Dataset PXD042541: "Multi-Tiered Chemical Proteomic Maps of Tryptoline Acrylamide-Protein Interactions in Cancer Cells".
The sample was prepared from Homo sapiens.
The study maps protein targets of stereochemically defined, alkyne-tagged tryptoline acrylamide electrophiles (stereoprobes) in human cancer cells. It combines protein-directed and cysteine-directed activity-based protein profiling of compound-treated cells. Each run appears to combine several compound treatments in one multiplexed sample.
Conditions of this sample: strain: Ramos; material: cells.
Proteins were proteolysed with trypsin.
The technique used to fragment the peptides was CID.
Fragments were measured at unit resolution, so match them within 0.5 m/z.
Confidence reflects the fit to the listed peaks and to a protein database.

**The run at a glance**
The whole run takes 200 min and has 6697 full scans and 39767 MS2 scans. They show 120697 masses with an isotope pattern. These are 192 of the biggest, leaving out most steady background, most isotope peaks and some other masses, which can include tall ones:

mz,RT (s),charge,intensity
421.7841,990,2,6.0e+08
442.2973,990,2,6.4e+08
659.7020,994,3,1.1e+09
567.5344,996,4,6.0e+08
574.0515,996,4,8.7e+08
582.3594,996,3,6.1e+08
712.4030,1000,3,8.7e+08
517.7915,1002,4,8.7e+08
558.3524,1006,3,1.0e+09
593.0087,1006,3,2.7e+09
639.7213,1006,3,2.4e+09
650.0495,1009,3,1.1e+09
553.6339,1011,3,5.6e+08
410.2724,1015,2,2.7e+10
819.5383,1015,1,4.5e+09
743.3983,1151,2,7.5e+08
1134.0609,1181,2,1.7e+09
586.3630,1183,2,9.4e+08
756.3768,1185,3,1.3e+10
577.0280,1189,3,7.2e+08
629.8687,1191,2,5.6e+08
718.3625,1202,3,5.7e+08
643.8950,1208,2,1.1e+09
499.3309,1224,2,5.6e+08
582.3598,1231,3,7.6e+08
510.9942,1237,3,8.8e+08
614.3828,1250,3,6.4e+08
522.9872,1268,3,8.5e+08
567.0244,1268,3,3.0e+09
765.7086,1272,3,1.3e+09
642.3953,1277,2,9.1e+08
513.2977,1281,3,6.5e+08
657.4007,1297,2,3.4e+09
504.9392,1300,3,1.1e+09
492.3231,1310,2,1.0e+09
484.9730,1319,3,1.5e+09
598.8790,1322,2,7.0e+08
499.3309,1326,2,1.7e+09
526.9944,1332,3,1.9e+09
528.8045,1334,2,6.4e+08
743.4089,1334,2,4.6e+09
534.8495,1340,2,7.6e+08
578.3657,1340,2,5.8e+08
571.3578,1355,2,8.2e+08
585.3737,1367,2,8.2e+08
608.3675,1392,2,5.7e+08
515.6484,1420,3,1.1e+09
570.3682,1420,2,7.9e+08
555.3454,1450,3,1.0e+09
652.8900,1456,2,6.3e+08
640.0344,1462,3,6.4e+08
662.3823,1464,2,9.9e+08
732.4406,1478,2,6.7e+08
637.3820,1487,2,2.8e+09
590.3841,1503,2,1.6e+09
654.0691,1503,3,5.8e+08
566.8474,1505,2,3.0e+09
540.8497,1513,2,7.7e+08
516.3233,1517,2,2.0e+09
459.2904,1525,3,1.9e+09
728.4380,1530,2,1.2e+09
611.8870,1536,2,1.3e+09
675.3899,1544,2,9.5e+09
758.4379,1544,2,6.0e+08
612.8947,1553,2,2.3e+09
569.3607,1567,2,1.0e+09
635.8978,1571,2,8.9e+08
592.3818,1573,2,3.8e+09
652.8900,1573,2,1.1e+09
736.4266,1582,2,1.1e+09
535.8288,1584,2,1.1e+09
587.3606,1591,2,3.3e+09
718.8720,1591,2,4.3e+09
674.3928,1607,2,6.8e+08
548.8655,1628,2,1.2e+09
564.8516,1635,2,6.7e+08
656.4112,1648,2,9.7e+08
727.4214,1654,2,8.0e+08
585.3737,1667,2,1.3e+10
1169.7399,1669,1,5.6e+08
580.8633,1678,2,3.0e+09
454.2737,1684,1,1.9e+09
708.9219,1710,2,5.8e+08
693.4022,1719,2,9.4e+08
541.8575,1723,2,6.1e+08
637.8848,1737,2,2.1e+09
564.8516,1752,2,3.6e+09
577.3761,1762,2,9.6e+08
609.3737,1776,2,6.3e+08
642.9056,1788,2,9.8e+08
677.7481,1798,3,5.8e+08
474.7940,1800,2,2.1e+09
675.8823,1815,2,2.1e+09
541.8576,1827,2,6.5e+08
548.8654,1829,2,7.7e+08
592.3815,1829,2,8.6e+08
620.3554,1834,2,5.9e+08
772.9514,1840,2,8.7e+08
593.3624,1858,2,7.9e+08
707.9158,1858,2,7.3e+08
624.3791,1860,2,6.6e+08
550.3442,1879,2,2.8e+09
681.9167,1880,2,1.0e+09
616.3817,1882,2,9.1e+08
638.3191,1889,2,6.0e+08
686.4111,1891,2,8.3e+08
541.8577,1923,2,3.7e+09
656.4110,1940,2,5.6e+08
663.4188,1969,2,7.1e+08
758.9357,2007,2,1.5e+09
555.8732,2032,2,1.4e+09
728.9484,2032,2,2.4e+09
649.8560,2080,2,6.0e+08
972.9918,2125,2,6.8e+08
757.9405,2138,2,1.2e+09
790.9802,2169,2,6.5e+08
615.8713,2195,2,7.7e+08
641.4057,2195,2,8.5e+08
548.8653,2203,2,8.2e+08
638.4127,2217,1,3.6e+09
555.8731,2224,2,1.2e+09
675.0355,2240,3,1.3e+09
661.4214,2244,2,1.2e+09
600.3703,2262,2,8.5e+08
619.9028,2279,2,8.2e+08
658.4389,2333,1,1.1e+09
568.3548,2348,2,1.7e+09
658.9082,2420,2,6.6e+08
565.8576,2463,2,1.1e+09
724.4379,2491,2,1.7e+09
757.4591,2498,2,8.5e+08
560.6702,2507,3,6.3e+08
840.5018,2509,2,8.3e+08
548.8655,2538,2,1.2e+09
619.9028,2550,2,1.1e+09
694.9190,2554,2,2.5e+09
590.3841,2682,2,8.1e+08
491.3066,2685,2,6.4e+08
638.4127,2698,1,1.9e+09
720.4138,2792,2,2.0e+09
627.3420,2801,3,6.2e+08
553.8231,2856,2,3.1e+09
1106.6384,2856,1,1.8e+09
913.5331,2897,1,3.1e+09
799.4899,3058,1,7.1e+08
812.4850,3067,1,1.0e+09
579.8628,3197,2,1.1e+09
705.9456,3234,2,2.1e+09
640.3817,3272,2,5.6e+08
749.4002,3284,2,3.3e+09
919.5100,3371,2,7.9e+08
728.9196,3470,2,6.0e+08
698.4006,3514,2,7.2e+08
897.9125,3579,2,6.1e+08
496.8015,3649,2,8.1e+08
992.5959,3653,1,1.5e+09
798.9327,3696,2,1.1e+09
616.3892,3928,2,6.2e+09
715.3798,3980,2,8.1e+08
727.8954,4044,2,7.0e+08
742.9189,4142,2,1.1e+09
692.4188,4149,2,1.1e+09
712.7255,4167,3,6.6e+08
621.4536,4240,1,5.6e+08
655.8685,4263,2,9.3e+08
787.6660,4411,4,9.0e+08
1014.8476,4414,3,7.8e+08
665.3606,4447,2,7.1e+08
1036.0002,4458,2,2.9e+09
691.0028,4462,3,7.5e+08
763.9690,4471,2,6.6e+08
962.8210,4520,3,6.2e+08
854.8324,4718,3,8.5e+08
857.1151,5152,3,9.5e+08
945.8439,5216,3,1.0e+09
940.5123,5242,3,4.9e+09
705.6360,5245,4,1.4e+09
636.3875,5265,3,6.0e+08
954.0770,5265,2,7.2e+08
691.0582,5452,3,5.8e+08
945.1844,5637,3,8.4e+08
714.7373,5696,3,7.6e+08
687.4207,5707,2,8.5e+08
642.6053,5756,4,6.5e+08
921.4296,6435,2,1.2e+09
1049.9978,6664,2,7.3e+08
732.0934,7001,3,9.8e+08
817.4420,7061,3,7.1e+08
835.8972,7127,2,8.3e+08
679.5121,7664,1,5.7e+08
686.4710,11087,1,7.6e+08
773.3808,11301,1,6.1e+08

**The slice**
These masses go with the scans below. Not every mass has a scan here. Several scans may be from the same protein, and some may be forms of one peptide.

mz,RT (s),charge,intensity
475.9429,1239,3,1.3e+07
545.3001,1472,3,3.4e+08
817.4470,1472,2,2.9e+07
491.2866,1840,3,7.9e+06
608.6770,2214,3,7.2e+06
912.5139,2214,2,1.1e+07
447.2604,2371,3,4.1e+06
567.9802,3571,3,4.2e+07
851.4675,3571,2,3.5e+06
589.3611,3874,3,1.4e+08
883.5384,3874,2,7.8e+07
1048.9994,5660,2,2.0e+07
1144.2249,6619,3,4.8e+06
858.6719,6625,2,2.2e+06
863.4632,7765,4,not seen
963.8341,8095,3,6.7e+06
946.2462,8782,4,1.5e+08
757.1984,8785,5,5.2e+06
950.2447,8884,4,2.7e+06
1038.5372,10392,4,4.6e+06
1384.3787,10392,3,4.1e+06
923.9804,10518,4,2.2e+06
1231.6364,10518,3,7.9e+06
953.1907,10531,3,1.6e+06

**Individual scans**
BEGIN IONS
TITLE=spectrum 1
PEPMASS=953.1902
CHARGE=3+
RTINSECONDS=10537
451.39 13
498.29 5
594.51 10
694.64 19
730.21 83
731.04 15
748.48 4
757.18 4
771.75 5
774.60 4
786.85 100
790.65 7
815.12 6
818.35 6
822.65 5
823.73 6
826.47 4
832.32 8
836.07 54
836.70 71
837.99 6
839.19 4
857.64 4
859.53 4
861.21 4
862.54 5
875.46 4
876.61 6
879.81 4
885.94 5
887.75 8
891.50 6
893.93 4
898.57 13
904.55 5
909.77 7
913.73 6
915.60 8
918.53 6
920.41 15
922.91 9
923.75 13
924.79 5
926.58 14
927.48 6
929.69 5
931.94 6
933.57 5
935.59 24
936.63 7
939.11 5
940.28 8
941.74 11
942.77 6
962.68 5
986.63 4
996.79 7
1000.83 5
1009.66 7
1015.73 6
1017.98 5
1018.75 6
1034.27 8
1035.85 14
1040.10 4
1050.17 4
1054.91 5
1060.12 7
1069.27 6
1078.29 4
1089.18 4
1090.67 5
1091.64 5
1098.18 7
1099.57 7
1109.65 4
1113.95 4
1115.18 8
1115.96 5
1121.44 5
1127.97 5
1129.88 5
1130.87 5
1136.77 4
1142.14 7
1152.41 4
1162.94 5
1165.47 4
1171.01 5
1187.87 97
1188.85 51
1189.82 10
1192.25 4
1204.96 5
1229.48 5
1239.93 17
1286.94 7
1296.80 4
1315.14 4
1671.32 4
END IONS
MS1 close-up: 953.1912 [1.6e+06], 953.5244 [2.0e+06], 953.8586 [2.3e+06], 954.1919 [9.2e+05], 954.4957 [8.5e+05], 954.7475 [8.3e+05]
Peak annotations: y(7) (875.46); y(10) +GAS (1090.67); y(11) +P (1187.87); y(11) 2+ (594.51); y(17) 2+ (929.69); y(21) 2+ (1192.25); b(4) (774.60); b(5) +L (887.75); b(9) 2+ (694.64); b(10) 2+ +A (730.21); b(11) 2+ +L (786.85); b(12) 2+ +V (836.07); y(17)-H2O 2+ (920.41); y(22)-H2O 2+ (1239.93); y(11) isotope (1188.85)
Ranked matches:
#1 (+304.21)-GLLWLLEEEALVPGASEDTLLER - 0.90
From: Unconventional myosin-XVIIIa (MYO18A, Q92614)

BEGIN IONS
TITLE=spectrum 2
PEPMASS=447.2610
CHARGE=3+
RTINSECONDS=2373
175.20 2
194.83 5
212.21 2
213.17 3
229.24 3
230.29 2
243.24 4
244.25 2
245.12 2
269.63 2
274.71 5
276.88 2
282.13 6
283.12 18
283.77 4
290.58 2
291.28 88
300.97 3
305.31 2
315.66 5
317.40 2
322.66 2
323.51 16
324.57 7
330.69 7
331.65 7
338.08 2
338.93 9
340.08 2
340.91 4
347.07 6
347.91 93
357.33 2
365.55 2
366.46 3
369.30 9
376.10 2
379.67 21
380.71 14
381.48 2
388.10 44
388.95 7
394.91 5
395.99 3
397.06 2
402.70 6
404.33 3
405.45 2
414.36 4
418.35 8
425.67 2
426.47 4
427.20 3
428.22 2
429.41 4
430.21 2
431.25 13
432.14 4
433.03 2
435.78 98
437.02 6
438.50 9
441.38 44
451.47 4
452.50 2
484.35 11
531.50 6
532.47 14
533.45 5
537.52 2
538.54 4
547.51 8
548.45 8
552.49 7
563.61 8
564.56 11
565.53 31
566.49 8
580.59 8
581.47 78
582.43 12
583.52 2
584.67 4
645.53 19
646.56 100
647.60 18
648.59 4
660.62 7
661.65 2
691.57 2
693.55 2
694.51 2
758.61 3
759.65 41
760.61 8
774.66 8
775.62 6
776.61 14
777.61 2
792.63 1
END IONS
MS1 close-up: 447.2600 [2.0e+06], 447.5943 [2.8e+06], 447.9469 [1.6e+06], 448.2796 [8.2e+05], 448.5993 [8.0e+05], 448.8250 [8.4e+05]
Peak annotations: y(1) +R (175.20); y(3) +GH (369.30); y(4) +D (484.35); y(5) +P (581.47); y(5) 2+ (291.28); y(6) +I (694.51); y(6) 2+ (347.91); b(1) +(+304.21)-I (418.35); b(2) +L (531.50); b(3) +D (646.56); b(4) +I (759.65); y(6)-H2O 2+ (338.93); precursor-H2O 3+ (441.38); y(5) isotope (582.43); b(3) isotope (647.60); b(4) isotope (760.61)
Ranked matches:
#1 (+304.21)-ILDIPDGHR - 0.95
From: Protein FAM117A (FAM117A, Q9C073)

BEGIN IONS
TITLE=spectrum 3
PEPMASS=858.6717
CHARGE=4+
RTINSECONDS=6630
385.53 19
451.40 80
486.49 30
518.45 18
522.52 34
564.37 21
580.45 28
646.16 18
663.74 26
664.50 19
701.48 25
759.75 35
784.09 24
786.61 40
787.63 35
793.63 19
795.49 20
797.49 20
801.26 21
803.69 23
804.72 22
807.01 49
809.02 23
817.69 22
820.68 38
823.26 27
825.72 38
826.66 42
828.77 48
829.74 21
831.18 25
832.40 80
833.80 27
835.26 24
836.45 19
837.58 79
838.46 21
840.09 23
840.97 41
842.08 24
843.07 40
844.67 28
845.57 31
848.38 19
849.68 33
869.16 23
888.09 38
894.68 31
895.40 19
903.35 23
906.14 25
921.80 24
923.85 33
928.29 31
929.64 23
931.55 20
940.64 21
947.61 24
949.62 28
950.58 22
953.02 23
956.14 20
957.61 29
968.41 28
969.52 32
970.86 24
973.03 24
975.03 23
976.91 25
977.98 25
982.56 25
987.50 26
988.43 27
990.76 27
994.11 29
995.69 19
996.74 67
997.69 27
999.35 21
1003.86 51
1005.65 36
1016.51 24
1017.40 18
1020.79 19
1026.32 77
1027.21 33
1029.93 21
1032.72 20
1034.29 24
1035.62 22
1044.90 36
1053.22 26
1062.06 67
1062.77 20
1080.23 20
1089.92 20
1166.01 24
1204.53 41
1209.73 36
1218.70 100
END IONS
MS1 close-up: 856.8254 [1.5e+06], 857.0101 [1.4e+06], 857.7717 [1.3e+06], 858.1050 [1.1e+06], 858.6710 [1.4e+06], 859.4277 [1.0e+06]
Peak annotations: y(4) (486.49); y(6) +SQ (701.48); y(17) 2+ (923.85); y(19) 2+ +LE (1044.90); b(17) 2+ (1080.23)
Ranked matches:
#1 (+304.21)-YAC(+57.02)SPLPSYLEGSGC(+57.02)VIAEEQNSQTPLR via the M+1 peak - 0.50
#2 other - 0.50
From: Nuclear pore complex protein Nup98-Nup96 (NUP98, P52948), if the peptide is right

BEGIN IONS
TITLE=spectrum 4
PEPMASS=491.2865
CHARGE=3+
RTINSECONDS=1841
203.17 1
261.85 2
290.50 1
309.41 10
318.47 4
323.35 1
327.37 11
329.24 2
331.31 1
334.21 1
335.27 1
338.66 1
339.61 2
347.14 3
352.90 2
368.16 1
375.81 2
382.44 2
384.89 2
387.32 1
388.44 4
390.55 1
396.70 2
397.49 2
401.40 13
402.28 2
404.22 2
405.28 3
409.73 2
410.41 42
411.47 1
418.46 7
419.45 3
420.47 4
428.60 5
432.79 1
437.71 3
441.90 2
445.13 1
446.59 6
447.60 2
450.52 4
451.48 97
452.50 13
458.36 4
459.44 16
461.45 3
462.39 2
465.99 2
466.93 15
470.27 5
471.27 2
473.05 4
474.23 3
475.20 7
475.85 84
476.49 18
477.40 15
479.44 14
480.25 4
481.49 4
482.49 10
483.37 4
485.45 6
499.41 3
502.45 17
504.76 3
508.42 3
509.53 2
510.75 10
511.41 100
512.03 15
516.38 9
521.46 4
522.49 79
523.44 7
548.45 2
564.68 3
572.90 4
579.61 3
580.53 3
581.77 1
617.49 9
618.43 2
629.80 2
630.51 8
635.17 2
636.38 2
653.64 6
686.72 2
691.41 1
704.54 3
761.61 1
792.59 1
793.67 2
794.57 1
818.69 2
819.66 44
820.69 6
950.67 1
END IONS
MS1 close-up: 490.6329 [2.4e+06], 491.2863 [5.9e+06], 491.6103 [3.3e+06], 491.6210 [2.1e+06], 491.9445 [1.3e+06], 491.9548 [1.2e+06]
Peak annotations: y(1) +K(+304.21) (451.48); y(2) +A (522.49); y(3) +M (653.64); y(3) 2+ (327.37); y(4) 2+ +D (384.89); b(1) +(+304.21)-L (418.46); b(3) +AQ (617.49); b(3) 2+ (309.41); b(4) +S (704.54); b(4) 2+ (352.90); b(5) +D (819.66); b(5) 2+ (410.41); b(6) 2+ +M (475.85); b(7) 2+ +A (511.41); b(5)-H2O 2+ (401.40); b(6)-H2O 2+ (466.93); b(7)-H2O 2+ (502.45); a(2) (461.45); b(1) isotope (419.45); y(1) isotope (452.50); y(2) isotope (523.44); b(3) isotope (618.43); b(5) isotope (820.69)
Ranked matches:
#1 (+304.21)-LAQSDMAK(+304.21) - 0.99
From: Nuclear pore complex protein Nup98-Nup96 (NUP98, P52948)

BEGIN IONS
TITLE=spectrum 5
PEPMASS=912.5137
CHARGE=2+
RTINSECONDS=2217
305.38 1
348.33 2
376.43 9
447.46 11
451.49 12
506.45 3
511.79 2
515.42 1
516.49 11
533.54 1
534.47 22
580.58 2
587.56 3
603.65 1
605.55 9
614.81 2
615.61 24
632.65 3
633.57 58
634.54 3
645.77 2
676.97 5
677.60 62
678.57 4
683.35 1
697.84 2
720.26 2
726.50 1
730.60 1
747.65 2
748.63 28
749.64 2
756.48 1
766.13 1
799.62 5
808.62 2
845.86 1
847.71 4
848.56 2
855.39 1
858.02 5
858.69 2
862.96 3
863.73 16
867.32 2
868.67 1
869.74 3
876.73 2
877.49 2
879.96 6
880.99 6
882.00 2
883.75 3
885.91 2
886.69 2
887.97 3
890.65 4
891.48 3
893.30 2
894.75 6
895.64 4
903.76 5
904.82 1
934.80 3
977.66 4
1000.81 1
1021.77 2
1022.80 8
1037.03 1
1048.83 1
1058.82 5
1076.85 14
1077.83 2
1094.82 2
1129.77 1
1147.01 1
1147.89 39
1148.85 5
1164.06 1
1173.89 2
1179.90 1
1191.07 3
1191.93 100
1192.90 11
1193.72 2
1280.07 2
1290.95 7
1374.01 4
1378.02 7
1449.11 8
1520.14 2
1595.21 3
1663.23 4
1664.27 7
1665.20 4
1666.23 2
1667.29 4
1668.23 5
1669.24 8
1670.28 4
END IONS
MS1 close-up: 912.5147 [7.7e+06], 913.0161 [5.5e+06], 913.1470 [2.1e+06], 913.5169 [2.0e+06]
Peak annotations: y(1) +K(+304.21) (451.49); y(2) +E (580.58); y(3) +P (677.60); y(4) +A (748.63); y(5) +V (847.71); y(6) +S (934.80); y(8) +PC(+57.02) (1191.93); y(9) +V (1290.95); y(10) +S (1378.02); y(11) +A (1449.11); b(1) +(+304.21)-A (376.43); b(2) +A (447.46); b(3) +S (534.47); b(4) +V (633.57); b(6) +PC(+57.02) (890.65); b(7) +S (977.66); b(8) +V (1076.85); b(9) +A (1147.89); b(11) +PE (1374.01); y(8)-H2O (1173.89); b(3)-H2O (516.49); b(4)-H2O (615.61); b(8)-H2O (1058.82); a(3) (506.45); a(4) (605.55); precursor-H2O 2+ (903.76); b(4) isotope (634.54); y(3) isotope (678.57); y(4) isotope (749.64); y(5) isotope (848.56); b(6) isotope (891.48); b(8) isotope (1077.83); b(9) isotope (1148.85); y(8) isotope (1192.90)
Ranked matches:
#1 (+304.21)-AASVPC(+57.02)SVAPEK(+304.21) - 0.99
From: Protein FAM117A (FAM117A, Q9C073)

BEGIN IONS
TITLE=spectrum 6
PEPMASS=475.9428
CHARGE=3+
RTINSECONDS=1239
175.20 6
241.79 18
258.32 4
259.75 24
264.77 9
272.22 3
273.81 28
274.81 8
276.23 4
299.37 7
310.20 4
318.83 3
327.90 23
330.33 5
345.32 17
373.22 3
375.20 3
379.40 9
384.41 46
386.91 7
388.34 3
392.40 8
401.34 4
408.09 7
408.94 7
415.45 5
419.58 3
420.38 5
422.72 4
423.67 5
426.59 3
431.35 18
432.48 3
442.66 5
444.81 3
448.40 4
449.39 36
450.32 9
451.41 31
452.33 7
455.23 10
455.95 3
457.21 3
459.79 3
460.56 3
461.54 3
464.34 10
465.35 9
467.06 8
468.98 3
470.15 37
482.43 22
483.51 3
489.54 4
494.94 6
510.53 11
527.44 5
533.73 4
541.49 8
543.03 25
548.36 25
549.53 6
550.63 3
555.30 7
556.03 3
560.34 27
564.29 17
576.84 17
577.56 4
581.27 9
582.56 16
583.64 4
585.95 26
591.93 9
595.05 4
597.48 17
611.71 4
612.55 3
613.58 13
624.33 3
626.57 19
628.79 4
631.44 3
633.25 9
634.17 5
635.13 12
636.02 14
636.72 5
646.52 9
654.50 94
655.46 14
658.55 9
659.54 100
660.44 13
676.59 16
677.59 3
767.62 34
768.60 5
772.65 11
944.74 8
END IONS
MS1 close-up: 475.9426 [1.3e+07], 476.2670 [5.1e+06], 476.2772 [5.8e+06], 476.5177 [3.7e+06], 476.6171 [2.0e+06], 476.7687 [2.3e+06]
Peak annotations: y(1) +R (175.20); y(3) +AV (345.32); y(4) +H (482.43); y(4) 2+ (241.79); y(5) +D (597.48); y(5) 2+ (299.37); y(6) +G (654.50); y(6) 2+ (327.90); y(7) +L (767.62); y(7) 2+ (384.41); y(9) 2+ +PL (489.54); b(2) +(+304.21)-GS (449.39); b(4) +PL (659.54); b(5) +L (772.65); b(7) +GD (944.74); b(9) 2+ +HA (576.84); b(10) 2+ +V (626.57); b(2)-H2O (431.35); precursor-H2O 3+ (470.15); b(2)-H2O isotope (432.48); b(2) isotope (450.32); y(4) isotope (483.51); y(6) isotope (655.46); b(4) isotope (660.44); y(7) isotope (768.60)
Ranked matches:
#1 (+304.21)-GSPLLGDHAVR - 0.99
From: Protein FAM117A (FAM117A, Q9C073)

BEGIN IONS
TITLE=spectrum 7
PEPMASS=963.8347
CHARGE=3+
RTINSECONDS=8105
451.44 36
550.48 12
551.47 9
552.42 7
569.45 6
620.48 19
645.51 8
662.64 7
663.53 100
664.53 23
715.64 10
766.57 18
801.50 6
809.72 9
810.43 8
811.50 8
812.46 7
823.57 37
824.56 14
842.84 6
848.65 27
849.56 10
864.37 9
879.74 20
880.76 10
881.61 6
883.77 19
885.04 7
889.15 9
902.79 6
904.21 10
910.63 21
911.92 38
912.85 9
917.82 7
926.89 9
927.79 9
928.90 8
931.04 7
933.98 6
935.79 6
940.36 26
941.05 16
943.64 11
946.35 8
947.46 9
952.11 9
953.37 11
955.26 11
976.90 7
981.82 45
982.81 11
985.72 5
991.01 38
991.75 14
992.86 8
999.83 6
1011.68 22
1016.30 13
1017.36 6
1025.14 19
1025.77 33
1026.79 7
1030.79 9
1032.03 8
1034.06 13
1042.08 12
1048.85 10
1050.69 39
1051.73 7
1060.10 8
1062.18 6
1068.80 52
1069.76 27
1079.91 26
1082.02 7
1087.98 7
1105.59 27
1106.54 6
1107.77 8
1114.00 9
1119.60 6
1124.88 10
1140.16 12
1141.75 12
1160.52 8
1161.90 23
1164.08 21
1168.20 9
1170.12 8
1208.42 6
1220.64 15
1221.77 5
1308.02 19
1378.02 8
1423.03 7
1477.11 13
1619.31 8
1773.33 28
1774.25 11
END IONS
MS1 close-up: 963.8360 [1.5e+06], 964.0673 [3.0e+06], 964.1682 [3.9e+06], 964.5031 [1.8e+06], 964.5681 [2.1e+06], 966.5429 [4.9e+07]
Peak annotations: y(1) +K(+304.21) (451.44); y(3) +PD (663.53); y(4) +C(+57.02) (823.57); y(5) +S (910.63); y(6) +T (1011.68); y(7) +L (1124.88); y(14) 2+ (911.92); y(15) 2+ +S (955.26); y(19) 2+ (1170.12); b(7) (1068.80); b(14) 2+ (883.77); b(15) 2+ +L (940.36); b(16) 2+ +T (991.01); b(17) 2+ +S (1034.06); y(3)-H2O (645.51); y(14)-H2O 2+ (902.79); b(7)-H2O (1050.69); b(15)-H2O 2+ (931.04); b(17)-H2O 2+ (1025.14); b(16)-H2O 2+ or b(6) (981.82); y(3) isotope (664.53); y(4) isotope (824.56); b(7)-H2O isotope (1051.73); b(7) isotope (1069.76)
Ranked matches:
#1 (+304.21)-VFEEATSPGPDLAFLTSC(+57.02)PDK(+304.21) - 0.99
From: Protein FAM117A (FAM117A, Q9C073)

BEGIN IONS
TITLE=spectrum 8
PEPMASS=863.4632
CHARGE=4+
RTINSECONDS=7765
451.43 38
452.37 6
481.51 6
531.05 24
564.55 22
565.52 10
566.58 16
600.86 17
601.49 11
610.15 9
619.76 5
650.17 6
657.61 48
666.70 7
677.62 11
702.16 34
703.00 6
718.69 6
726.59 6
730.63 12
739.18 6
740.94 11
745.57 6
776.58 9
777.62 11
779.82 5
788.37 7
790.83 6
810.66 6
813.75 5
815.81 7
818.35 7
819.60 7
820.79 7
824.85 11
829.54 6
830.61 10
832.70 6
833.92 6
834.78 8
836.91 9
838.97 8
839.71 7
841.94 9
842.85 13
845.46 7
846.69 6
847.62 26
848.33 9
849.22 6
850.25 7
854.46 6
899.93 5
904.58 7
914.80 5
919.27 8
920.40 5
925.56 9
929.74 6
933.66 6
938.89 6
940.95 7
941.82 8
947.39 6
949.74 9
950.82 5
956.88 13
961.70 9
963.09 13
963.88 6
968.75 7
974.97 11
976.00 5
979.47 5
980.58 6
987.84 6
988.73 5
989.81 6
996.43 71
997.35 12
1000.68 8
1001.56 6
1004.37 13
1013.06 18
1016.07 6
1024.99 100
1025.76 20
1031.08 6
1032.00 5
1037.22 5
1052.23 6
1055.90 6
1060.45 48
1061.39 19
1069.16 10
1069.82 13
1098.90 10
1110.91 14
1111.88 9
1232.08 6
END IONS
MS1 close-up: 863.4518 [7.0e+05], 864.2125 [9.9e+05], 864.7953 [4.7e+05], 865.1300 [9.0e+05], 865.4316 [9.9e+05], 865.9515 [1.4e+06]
Peak annotations: y(1) +K(+304.21) (451.43); y(13) 2+ (919.27); y(15) 2+ +PG (996.43); y(16) 2+ +G (1024.99); b(11) 2+ (702.16); b(17) 2+ (949.74); b(7) or y(17) 2+ (1060.45); y(1) isotope (452.37)
Ranked matches:
#1 (+304.21)-NADIDQVASLAGPGGQVEIEQNFLNNK(+304.21) via the M+1 peak - 0.60
#2 (+304.21)-NADIDQVASLAGPGGQVEIEQNFLNN(+0.98)K(+304.21) - 0.05
#3 other - 0.35
The 1 Da shift has two readings: isotope or deamidation.
From: Trimethylguanosine synthase (TGS1, Q96RS0), if the peptide is right

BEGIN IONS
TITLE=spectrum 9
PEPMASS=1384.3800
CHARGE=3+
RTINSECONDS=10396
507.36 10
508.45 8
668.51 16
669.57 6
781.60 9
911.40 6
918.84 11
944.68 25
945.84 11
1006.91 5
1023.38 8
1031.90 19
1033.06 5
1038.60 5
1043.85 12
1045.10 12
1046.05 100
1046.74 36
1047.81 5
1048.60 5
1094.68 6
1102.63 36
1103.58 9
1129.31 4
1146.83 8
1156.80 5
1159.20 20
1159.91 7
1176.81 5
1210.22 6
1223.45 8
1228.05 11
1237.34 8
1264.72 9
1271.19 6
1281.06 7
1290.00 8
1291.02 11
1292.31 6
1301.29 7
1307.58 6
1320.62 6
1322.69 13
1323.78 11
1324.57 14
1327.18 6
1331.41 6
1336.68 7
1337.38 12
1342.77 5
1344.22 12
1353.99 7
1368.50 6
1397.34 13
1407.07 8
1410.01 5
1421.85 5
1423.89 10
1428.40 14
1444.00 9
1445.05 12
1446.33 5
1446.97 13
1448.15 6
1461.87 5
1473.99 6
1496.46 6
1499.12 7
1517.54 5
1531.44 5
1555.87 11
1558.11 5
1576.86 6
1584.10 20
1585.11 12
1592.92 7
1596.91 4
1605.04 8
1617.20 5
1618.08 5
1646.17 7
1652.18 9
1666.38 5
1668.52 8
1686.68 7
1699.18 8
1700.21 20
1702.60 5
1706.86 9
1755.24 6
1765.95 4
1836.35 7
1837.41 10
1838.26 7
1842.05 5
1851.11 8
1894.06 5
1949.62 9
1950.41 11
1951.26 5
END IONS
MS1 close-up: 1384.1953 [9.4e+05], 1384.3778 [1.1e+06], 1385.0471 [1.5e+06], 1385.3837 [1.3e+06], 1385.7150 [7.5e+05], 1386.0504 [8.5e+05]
Peak annotations: y(3) +C(+57.02)GK(+304.21) (668.51); y(4) +L (781.60); y(5) +Y (944.68); y(6) +V (1043.85); y(7) +I (1156.80); y(11) (1584.10); y(12) +D (1699.18); y(26) 2+ (1617.20); b(10) (1176.81); b(11) +L (1290.00); b(14) +DTS (1592.92); b(17) 2+ +SGV (918.84); b(19) 2+ +LL (1031.90); b(33) 2+ (1851.11); y(9)-H2O (1353.99); y(3) isotope (669.57); y(5) isotope (945.84); y(11) isotope (1585.11)
Ranked matches:
#1 HLEEPLSLQELDTSSGVLLPFFDPDTNIVYLC(+57.02)GK(+304.21) - 0.99
From: Coronin-1A (CORO1A, P31146)

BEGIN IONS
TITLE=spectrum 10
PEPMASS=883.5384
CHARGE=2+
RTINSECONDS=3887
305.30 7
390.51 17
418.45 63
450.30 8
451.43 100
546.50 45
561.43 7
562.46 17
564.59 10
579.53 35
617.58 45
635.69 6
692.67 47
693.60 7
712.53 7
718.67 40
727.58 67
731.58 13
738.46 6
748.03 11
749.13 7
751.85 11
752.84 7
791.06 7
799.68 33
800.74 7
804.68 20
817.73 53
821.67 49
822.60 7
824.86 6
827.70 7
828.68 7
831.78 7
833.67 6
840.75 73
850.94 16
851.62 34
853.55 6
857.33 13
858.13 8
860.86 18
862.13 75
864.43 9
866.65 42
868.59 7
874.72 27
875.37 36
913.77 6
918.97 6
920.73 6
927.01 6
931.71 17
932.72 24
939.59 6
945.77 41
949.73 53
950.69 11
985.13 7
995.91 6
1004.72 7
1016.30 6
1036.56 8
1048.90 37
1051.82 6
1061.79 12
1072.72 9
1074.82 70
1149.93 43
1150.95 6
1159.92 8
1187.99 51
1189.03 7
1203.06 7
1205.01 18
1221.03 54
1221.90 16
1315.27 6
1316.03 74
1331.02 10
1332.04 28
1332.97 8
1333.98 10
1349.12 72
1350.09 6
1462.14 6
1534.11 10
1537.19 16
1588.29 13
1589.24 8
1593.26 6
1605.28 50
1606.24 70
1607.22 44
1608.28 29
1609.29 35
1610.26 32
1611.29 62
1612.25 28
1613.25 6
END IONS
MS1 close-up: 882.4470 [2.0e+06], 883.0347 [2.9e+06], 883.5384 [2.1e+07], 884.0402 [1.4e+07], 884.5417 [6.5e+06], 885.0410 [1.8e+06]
Peak annotations: y(1) +K(+304.21) (451.43); y(2) +Q (579.53); y(3) +L (692.67); y(4) +E (821.67); y(5) +Q (949.73); y(6) +V (1048.90); y(7) +T (1149.93); y(8) +A (1221.03); y(9) +Q (1349.12); b(1) +(+304.21)-L (418.45); b(2) +Q (546.50); b(3) +A (617.58); b(4) +T (718.67); b(5) +V (817.73); b(6) +Q (945.77); b(7) +E (1074.82); b(8) +L (1187.99); b(9) +Q (1316.03); y(2)-NH3 (562.46); y(4)-NH3 (804.68); y(5)-H2O (931.71); y(5)-NH3 (932.72); y(9)-H2O (1331.02); y(9)-NH3 (1332.04); b(5)-H2O (799.68); a(1) (390.51); a(8) (1159.92); precursor-H2O 2+ (874.72); y(3) isotope (693.60); y(4) isotope (822.60); y(5) isotope (950.69); y(7) isotope (1150.95); b(8) isotope (1189.03); y(8) isotope (1221.90); y(9)-NH3 isotope (1332.97); y(9) isotope (1350.09)
Ranked matches:
#1 (+304.21)-LQATVQELQK(+304.21) - 0.99
From: Coronin-1A (CORO1A, P31146)

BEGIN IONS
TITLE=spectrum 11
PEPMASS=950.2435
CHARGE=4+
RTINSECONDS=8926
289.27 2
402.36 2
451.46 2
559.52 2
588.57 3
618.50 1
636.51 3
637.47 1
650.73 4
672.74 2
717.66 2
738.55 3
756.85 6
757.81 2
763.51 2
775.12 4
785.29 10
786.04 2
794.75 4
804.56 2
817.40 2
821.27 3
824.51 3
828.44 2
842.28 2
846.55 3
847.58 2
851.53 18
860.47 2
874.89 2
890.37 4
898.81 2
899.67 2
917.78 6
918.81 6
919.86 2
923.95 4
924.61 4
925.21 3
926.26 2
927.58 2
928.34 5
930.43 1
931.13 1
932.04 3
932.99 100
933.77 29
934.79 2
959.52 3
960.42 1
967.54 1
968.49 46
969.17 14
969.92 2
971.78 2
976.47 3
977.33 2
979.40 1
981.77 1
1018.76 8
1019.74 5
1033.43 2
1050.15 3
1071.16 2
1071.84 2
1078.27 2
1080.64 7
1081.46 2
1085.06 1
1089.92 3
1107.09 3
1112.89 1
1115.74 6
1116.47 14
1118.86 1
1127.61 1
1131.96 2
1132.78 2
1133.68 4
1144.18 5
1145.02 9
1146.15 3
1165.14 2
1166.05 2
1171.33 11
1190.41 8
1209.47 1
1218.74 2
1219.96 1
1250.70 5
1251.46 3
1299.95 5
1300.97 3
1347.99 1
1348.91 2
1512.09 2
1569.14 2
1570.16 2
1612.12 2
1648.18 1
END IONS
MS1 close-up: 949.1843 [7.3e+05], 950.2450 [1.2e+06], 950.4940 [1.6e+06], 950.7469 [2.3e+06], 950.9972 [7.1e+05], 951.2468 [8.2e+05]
Peak annotations: y(5) (588.57); y(7) +EE (846.55); y(8) +A (917.78); y(9) +T (1018.76); y(10) +L (1131.96); y(12) +PA (1299.95); y(12) 2+ (650.73); y(14) 2+ +PD (756.85); y(15) 2+ +G (785.29); y(19) 2+ (976.47); b(14) 2+ (1115.74); y(7) isotope (847.58); y(9) isotope (1019.74); y(10) isotope (1132.78); y(12) isotope (1300.97)
Ranked matches:
#1 (+304.21)-K(+304.21)SDLFQEDLYPP(+15.99)TAGPDPALTAEEWLGGR - 0.45
#2 (+304.21)-K(+304.21)SDLFQEDLYP(+15.99)PTAGPDPALTAEEWLGGR - 0.25
#3 other - 0.30
The peaks do not settle the modification site.
From: Coronin-1A (CORO1A, P31146), if the peptide is right

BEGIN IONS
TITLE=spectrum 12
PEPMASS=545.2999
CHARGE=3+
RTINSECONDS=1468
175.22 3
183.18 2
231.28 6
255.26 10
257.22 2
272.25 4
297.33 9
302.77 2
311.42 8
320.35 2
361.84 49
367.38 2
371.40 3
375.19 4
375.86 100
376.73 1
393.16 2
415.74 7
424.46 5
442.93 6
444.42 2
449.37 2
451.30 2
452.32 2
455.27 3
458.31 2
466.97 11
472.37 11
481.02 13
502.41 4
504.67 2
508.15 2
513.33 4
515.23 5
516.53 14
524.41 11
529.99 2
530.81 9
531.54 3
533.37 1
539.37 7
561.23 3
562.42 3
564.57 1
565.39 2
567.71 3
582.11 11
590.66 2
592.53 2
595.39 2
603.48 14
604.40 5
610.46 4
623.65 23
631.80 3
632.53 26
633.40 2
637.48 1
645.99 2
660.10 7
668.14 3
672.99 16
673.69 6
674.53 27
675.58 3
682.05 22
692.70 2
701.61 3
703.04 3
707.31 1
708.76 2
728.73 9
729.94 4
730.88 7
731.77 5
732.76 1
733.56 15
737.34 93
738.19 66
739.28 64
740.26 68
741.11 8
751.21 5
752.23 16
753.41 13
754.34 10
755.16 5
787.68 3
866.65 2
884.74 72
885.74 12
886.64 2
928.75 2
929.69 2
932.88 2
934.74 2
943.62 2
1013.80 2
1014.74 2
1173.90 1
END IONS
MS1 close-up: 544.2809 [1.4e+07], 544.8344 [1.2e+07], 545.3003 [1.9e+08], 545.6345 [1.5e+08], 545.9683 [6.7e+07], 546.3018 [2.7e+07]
Peak annotations: y(1) +R (175.22); y(2) +P (272.25); y(3) +V (371.40); y(4) +T (472.37); y(5) +M (603.48); y(6) +A (674.53); y(7) +I (787.68); y(8) +P (884.74); y(8) 2+ (442.93); b(2) 2+ +(+304.21)-RC(+57.02) (311.42); b(3) 2+ +E (375.86); b(5) 2+ +PI (481.02); b(6) 2+ +A (516.53); b(7) 2+ +M (582.11); b(8) 2+ +T (632.53); b(9) 2+ +V (682.05); y(2)-NH3 (255.26); b(3)-NH3 (733.56); b(8)-H2O 2+ (623.65); b(9)-H2O 2+ (672.99); y(6) isotope (675.58); y(8) isotope (885.74)
Ranked matches:
#1 (+304.21)-RC(+57.02)EPIAMTVPR - 0.99
From: Coronin-1A (CORO1A, P31146)

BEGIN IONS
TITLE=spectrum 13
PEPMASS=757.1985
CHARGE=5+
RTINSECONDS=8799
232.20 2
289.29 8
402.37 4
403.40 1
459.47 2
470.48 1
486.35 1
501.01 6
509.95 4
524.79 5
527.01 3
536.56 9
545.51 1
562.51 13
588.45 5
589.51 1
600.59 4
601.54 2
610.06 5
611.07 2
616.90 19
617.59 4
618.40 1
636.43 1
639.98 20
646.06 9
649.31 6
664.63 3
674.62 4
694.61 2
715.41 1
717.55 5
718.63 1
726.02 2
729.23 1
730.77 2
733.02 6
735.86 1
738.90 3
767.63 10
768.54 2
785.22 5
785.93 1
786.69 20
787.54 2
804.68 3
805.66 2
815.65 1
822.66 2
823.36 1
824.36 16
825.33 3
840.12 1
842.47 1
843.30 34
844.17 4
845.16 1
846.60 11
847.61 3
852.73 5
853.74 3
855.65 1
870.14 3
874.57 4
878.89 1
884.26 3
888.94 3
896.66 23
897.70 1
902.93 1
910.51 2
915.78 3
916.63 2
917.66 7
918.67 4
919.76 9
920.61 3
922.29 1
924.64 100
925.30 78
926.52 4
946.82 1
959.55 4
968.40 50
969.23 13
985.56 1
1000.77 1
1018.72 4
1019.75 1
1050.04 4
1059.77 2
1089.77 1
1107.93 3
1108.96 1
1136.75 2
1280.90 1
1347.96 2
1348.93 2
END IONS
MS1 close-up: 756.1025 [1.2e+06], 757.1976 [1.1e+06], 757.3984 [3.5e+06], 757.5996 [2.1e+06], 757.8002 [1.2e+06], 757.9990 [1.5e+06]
Peak annotations: y(3) +GGR (289.29); y(4) +L (402.37); y(5) +W (588.45); y(6) +E (717.55); y(7) +E (846.60); y(8) +A (917.66); y(9) +T (1018.72); y(9) 2+ (509.95); y(15) 2+ (785.22); y(18) 2+ +PTA (919.76); y(19) 2+ +P (968.40); b(2) +(+304.21)-K(+304.21)S (824.36); b(4) 2+ +DL (527.01); b(5) 2+ +F (600.59); b(6) 2+ +Q (664.63); b(8) 2+ +ED (786.69); b(9) 2+ +L (843.30); b(10) 2+ +Y (924.64); b(14) 2+ (1107.93); y(4) isotope (403.40); y(5) isotope (589.51); y(6) isotope (718.63); b(2) isotope (825.33); y(7) isotope (847.61); y(8) isotope (918.67); y(9) isotope (1019.75)
Ranked matches:
#1 (+304.21)-K(+304.21)SDLFQEDLYPPTAGPDPALTAEEWLGGR - 0.99
From: Coronin-1A (CORO1A, P31146)

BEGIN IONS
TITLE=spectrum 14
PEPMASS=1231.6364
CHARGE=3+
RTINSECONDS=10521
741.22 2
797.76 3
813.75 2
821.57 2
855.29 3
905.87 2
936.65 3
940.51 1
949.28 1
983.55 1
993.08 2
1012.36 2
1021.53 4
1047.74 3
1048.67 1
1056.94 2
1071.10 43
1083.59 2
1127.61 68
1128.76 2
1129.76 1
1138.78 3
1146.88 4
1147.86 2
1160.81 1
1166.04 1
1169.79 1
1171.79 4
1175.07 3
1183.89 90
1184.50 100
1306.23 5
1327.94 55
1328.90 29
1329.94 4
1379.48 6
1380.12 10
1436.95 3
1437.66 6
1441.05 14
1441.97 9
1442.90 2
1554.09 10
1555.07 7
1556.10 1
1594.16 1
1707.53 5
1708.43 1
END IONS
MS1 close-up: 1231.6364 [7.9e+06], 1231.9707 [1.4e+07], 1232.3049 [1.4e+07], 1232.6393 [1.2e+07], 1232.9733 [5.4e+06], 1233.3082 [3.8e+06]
Peak annotations: y(7) (821.57); y(8) +D (936.65); y(11) +PFF (1327.94); y(12) +L (1441.05); y(13) +L (1554.09); b(11) 2+ (797.76); b(12) 2+ +D (855.29); b(19) 2+ (1183.89); b(22) 2+ +PFF (1379.48); b(23) 2+ +D (1436.95); b(16)-H2O 2+ (1012.36); b(19)-H2O 2+ (1175.07); y(11) isotope (1328.90); y(12) isotope (1441.97); y(13) isotope (1555.07)
Ranked matches:
#1 (+304.21)-HLEEPLSLQELDTSSGVLLPFFDPDTNIVY - 0.90
From: Coronin-1A (CORO1A, P31146)

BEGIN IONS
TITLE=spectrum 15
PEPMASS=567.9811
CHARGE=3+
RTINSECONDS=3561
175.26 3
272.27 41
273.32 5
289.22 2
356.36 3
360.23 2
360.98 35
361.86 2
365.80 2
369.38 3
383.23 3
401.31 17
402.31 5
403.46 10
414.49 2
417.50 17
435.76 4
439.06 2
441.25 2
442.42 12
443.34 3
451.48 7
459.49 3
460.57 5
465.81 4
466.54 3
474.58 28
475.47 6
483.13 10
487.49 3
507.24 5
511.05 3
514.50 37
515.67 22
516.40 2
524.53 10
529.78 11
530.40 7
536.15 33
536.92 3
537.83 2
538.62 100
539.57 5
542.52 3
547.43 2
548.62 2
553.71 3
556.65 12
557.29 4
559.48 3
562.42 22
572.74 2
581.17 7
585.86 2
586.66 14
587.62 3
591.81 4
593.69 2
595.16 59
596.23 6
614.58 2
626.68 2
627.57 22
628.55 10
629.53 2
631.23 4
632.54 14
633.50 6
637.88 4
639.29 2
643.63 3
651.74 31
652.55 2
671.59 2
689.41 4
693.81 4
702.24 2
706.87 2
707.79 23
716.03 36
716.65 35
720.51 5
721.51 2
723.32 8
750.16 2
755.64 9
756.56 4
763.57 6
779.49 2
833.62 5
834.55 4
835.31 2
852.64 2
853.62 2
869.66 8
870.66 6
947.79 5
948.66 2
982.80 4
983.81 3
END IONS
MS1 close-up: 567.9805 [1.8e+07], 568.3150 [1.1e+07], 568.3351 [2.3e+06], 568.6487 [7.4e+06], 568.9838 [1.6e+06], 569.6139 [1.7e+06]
Peak annotations: y(1) +R (175.26); y(2) +P (272.27); y(3) +E (401.31); y(4) +L (514.50); y(5) +L (627.57); y(7) +NQ (869.66); b(1) +(+304.21)-H (442.42); b(3) +YD (720.51); b(3) 2+ (360.98); b(4) +L (833.62); b(4) 2+ (417.50); b(5) 2+ +N (474.58); b(6) 2+ +Q (538.62); b(7) 2+ +L (595.16); b(8) 2+ +L (651.74); b(9) 2+ +E (716.03); y(8)-H2O 2+ (483.13); y(6) or b(10)-H2O 2+ (755.64); precursor-H2O 3+ (562.42); y(3) isotope (402.31); b(1) isotope (443.34); y(5) isotope (628.55); b(3) isotope (721.51)
Ranked matches:
#1 (+304.21)-HYDLNQLLEPR - 0.99
From: Nuclear pore complex protein Nup98-Nup96 (NUP98, P52948)

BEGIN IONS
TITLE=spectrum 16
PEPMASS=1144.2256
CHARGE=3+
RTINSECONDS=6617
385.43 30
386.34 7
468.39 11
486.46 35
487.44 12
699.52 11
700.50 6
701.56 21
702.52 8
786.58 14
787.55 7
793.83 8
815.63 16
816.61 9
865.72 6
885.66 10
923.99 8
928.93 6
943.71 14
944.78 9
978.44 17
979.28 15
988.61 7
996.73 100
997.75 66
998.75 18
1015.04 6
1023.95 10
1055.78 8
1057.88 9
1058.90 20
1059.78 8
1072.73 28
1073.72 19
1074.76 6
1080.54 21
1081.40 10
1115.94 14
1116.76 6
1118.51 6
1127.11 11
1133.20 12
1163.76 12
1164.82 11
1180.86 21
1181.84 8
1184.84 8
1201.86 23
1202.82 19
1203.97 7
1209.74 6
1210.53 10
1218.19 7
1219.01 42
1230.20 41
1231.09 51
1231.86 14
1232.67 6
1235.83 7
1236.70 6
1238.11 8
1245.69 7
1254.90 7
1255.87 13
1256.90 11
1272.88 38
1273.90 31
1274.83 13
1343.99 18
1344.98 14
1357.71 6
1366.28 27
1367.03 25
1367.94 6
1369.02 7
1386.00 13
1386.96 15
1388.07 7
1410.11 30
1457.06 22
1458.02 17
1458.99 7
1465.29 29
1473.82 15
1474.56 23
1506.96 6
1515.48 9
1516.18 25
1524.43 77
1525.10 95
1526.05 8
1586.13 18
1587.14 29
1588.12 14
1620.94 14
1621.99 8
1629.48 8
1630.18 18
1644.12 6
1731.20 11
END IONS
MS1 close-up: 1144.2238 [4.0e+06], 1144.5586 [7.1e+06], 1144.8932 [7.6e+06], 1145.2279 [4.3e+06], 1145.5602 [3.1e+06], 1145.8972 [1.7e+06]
Peak annotations: y(3) +PLR (385.43); y(4) +T (486.46); y(6) +SQ (701.56); y(7) +N (815.63); y(8) +Q (943.71); y(9) +E (1072.73); y(10) +E (1201.86); y(11) +A (1272.88); y(12) +I (1386.00); y(22) 2+ (1218.19); b(1) +(+304.21)-Y (468.39); b(3) +AC(+57.02) (699.52); b(4) +S (786.58); b(6) +PL (996.73); b(8) +PS (1180.86); b(9) +Y (1343.99); b(10) +L (1457.06); b(11) +E (1586.13); b(16) 2+ (1023.95); b(18) 2+ +IA (1115.94); y(9)-NH3 (1055.78); y(10)-NH3 (1184.84); y(11)-H2O (1254.90); b(20)-H2O 2+ (1235.83); y(3) isotope (386.34); y(4) isotope (487.44); b(3) isotope (700.50); y(6) isotope (702.52); b(4) isotope (787.55); y(7) isotope (816.61); y(8) isotope (944.78); b(6) isotope (997.75); y(9) isotope (1073.72); b(8) isotope (1181.84); y(10) isotope (1202.82); y(11) isotope (1273.90); b(9) isotope (1344.98); b(10) isotope (1458.02)
Ranked matches:
#1 (+304.21)-YAC(+57.02)SPLPSYLEGSGC(+57.02)VIAEEQNSQTPLR - 0.99
From: Nuclear pore complex protein Nup98-Nup96 (NUP98, P52948)

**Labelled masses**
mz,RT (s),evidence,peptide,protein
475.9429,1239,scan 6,(+304.21)-GSPLLGDHAVR,FAM117A
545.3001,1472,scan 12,(+304.21)-RC(+57.02)EPIAMTVPR,CORO1A
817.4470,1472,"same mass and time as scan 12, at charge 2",(+304.21)-RC(+57.02)EPIAMTVPR,CORO1A
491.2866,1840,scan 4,(+304.21)-LAQSDMAK(+304.21),NUP98
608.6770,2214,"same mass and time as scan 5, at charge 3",(+304.21)-AASVPC(+57.02)SVAPEK(+304.21),FAM117A
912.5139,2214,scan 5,(+304.21)-AASVPC(+57.02)SVAPEK(+304.21),FAM117A
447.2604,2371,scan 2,(+304.21)-ILDIPDGHR,FAM117A
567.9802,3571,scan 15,(+304.21)-HYDLNQLLEPR,NUP98
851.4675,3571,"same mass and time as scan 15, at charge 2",(+304.21)-HYDLNQLLEPR,NUP98
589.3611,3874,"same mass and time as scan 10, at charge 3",(+304.21)-LQATVQELQK(+304.21),CORO1A
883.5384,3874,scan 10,(+304.21)-LQATVQELQK(+304.21),CORO1A
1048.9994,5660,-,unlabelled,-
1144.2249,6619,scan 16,(+304.21)-YAC(+57.02)SPLPSYLEGSGC(+57.02)VIAEEQNSQTPLR,NUP98
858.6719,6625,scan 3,(+304.21)-YAC(+57.02)SPLPSYLEGSGC(+57.02)VIAEEQNSQTPLR via the M+1 peak (uncertain),"NUP98, if the peptide is right"
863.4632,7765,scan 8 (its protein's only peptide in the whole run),(+304.21)-NADIDQVASLAGPGGQVEIEQNFLNNK(+304.21) via the M+1 peak (uncertain),"TGS1, if the peptide is right (rests on one peptide)"
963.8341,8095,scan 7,(+304.21)-VFEEATSPGPDLAFLTSC(+57.02)PDK(+304.21),FAM117A
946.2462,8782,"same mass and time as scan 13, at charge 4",(+304.21)-K(+304.21)SDLFQEDLYPPTAGPDPALTAEEWLGGR,CORO1A
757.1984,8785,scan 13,(+304.21)-K(+304.21)SDLFQEDLYPPTAGPDPALTAEEWLGGR,CORO1A
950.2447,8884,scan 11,(+304.21)-K(+304.21)SDLFQEDLYPP(+15.99)TAGPDPALTAEEWLGGR (only a guess),"CORO1A, if the peptide is right"
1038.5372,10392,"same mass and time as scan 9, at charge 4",HLEEPLSLQELDTSSGVLLPFFDPDTNIVYLC(+57.02)GK(+304.21),CORO1A
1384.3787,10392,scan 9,HLEEPLSLQELDTSSGVLLPFFDPDTNIVYLC(+57.02)GK(+304.21),CORO1A
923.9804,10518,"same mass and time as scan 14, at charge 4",(+304.21)-HLEEPLSLQELDTSSGVLLPFFDPDTNIVY,CORO1A
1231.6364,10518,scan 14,(+304.21)-HLEEPLSLQELDTSSGVLLPFFDPDTNIVY,CORO1A
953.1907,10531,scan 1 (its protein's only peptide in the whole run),(+304.21)-GLLWLLEEEALVPGASEDTLLER,MYO18A (rests on one peptide)

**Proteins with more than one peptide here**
- Scans 2, 5, 6 and 7: 4 peptides of Protein FAM117A (FAM117A, Q9C073). These scans cover residues 65-76, 177-187, 237-245 and 349-369 of its 453 residues.
- Scans 4, 15 and 16: 3 peptides of Nuclear pore complex protein Nup98-Nup96 (NUP98, P52948). These scans cover residues 1462-1489, 1503-1513 and 1742-1749 of its 1817 residues. Scan 3 may belong here too.
- Scans 9, 10, 12, 13 and 14: 5 peptides of Coronin-1A (CORO1A, P31146). These scans cover residues 254-287, 344-383 and 440-449 of its 461 residues. Scan 11 may belong here too.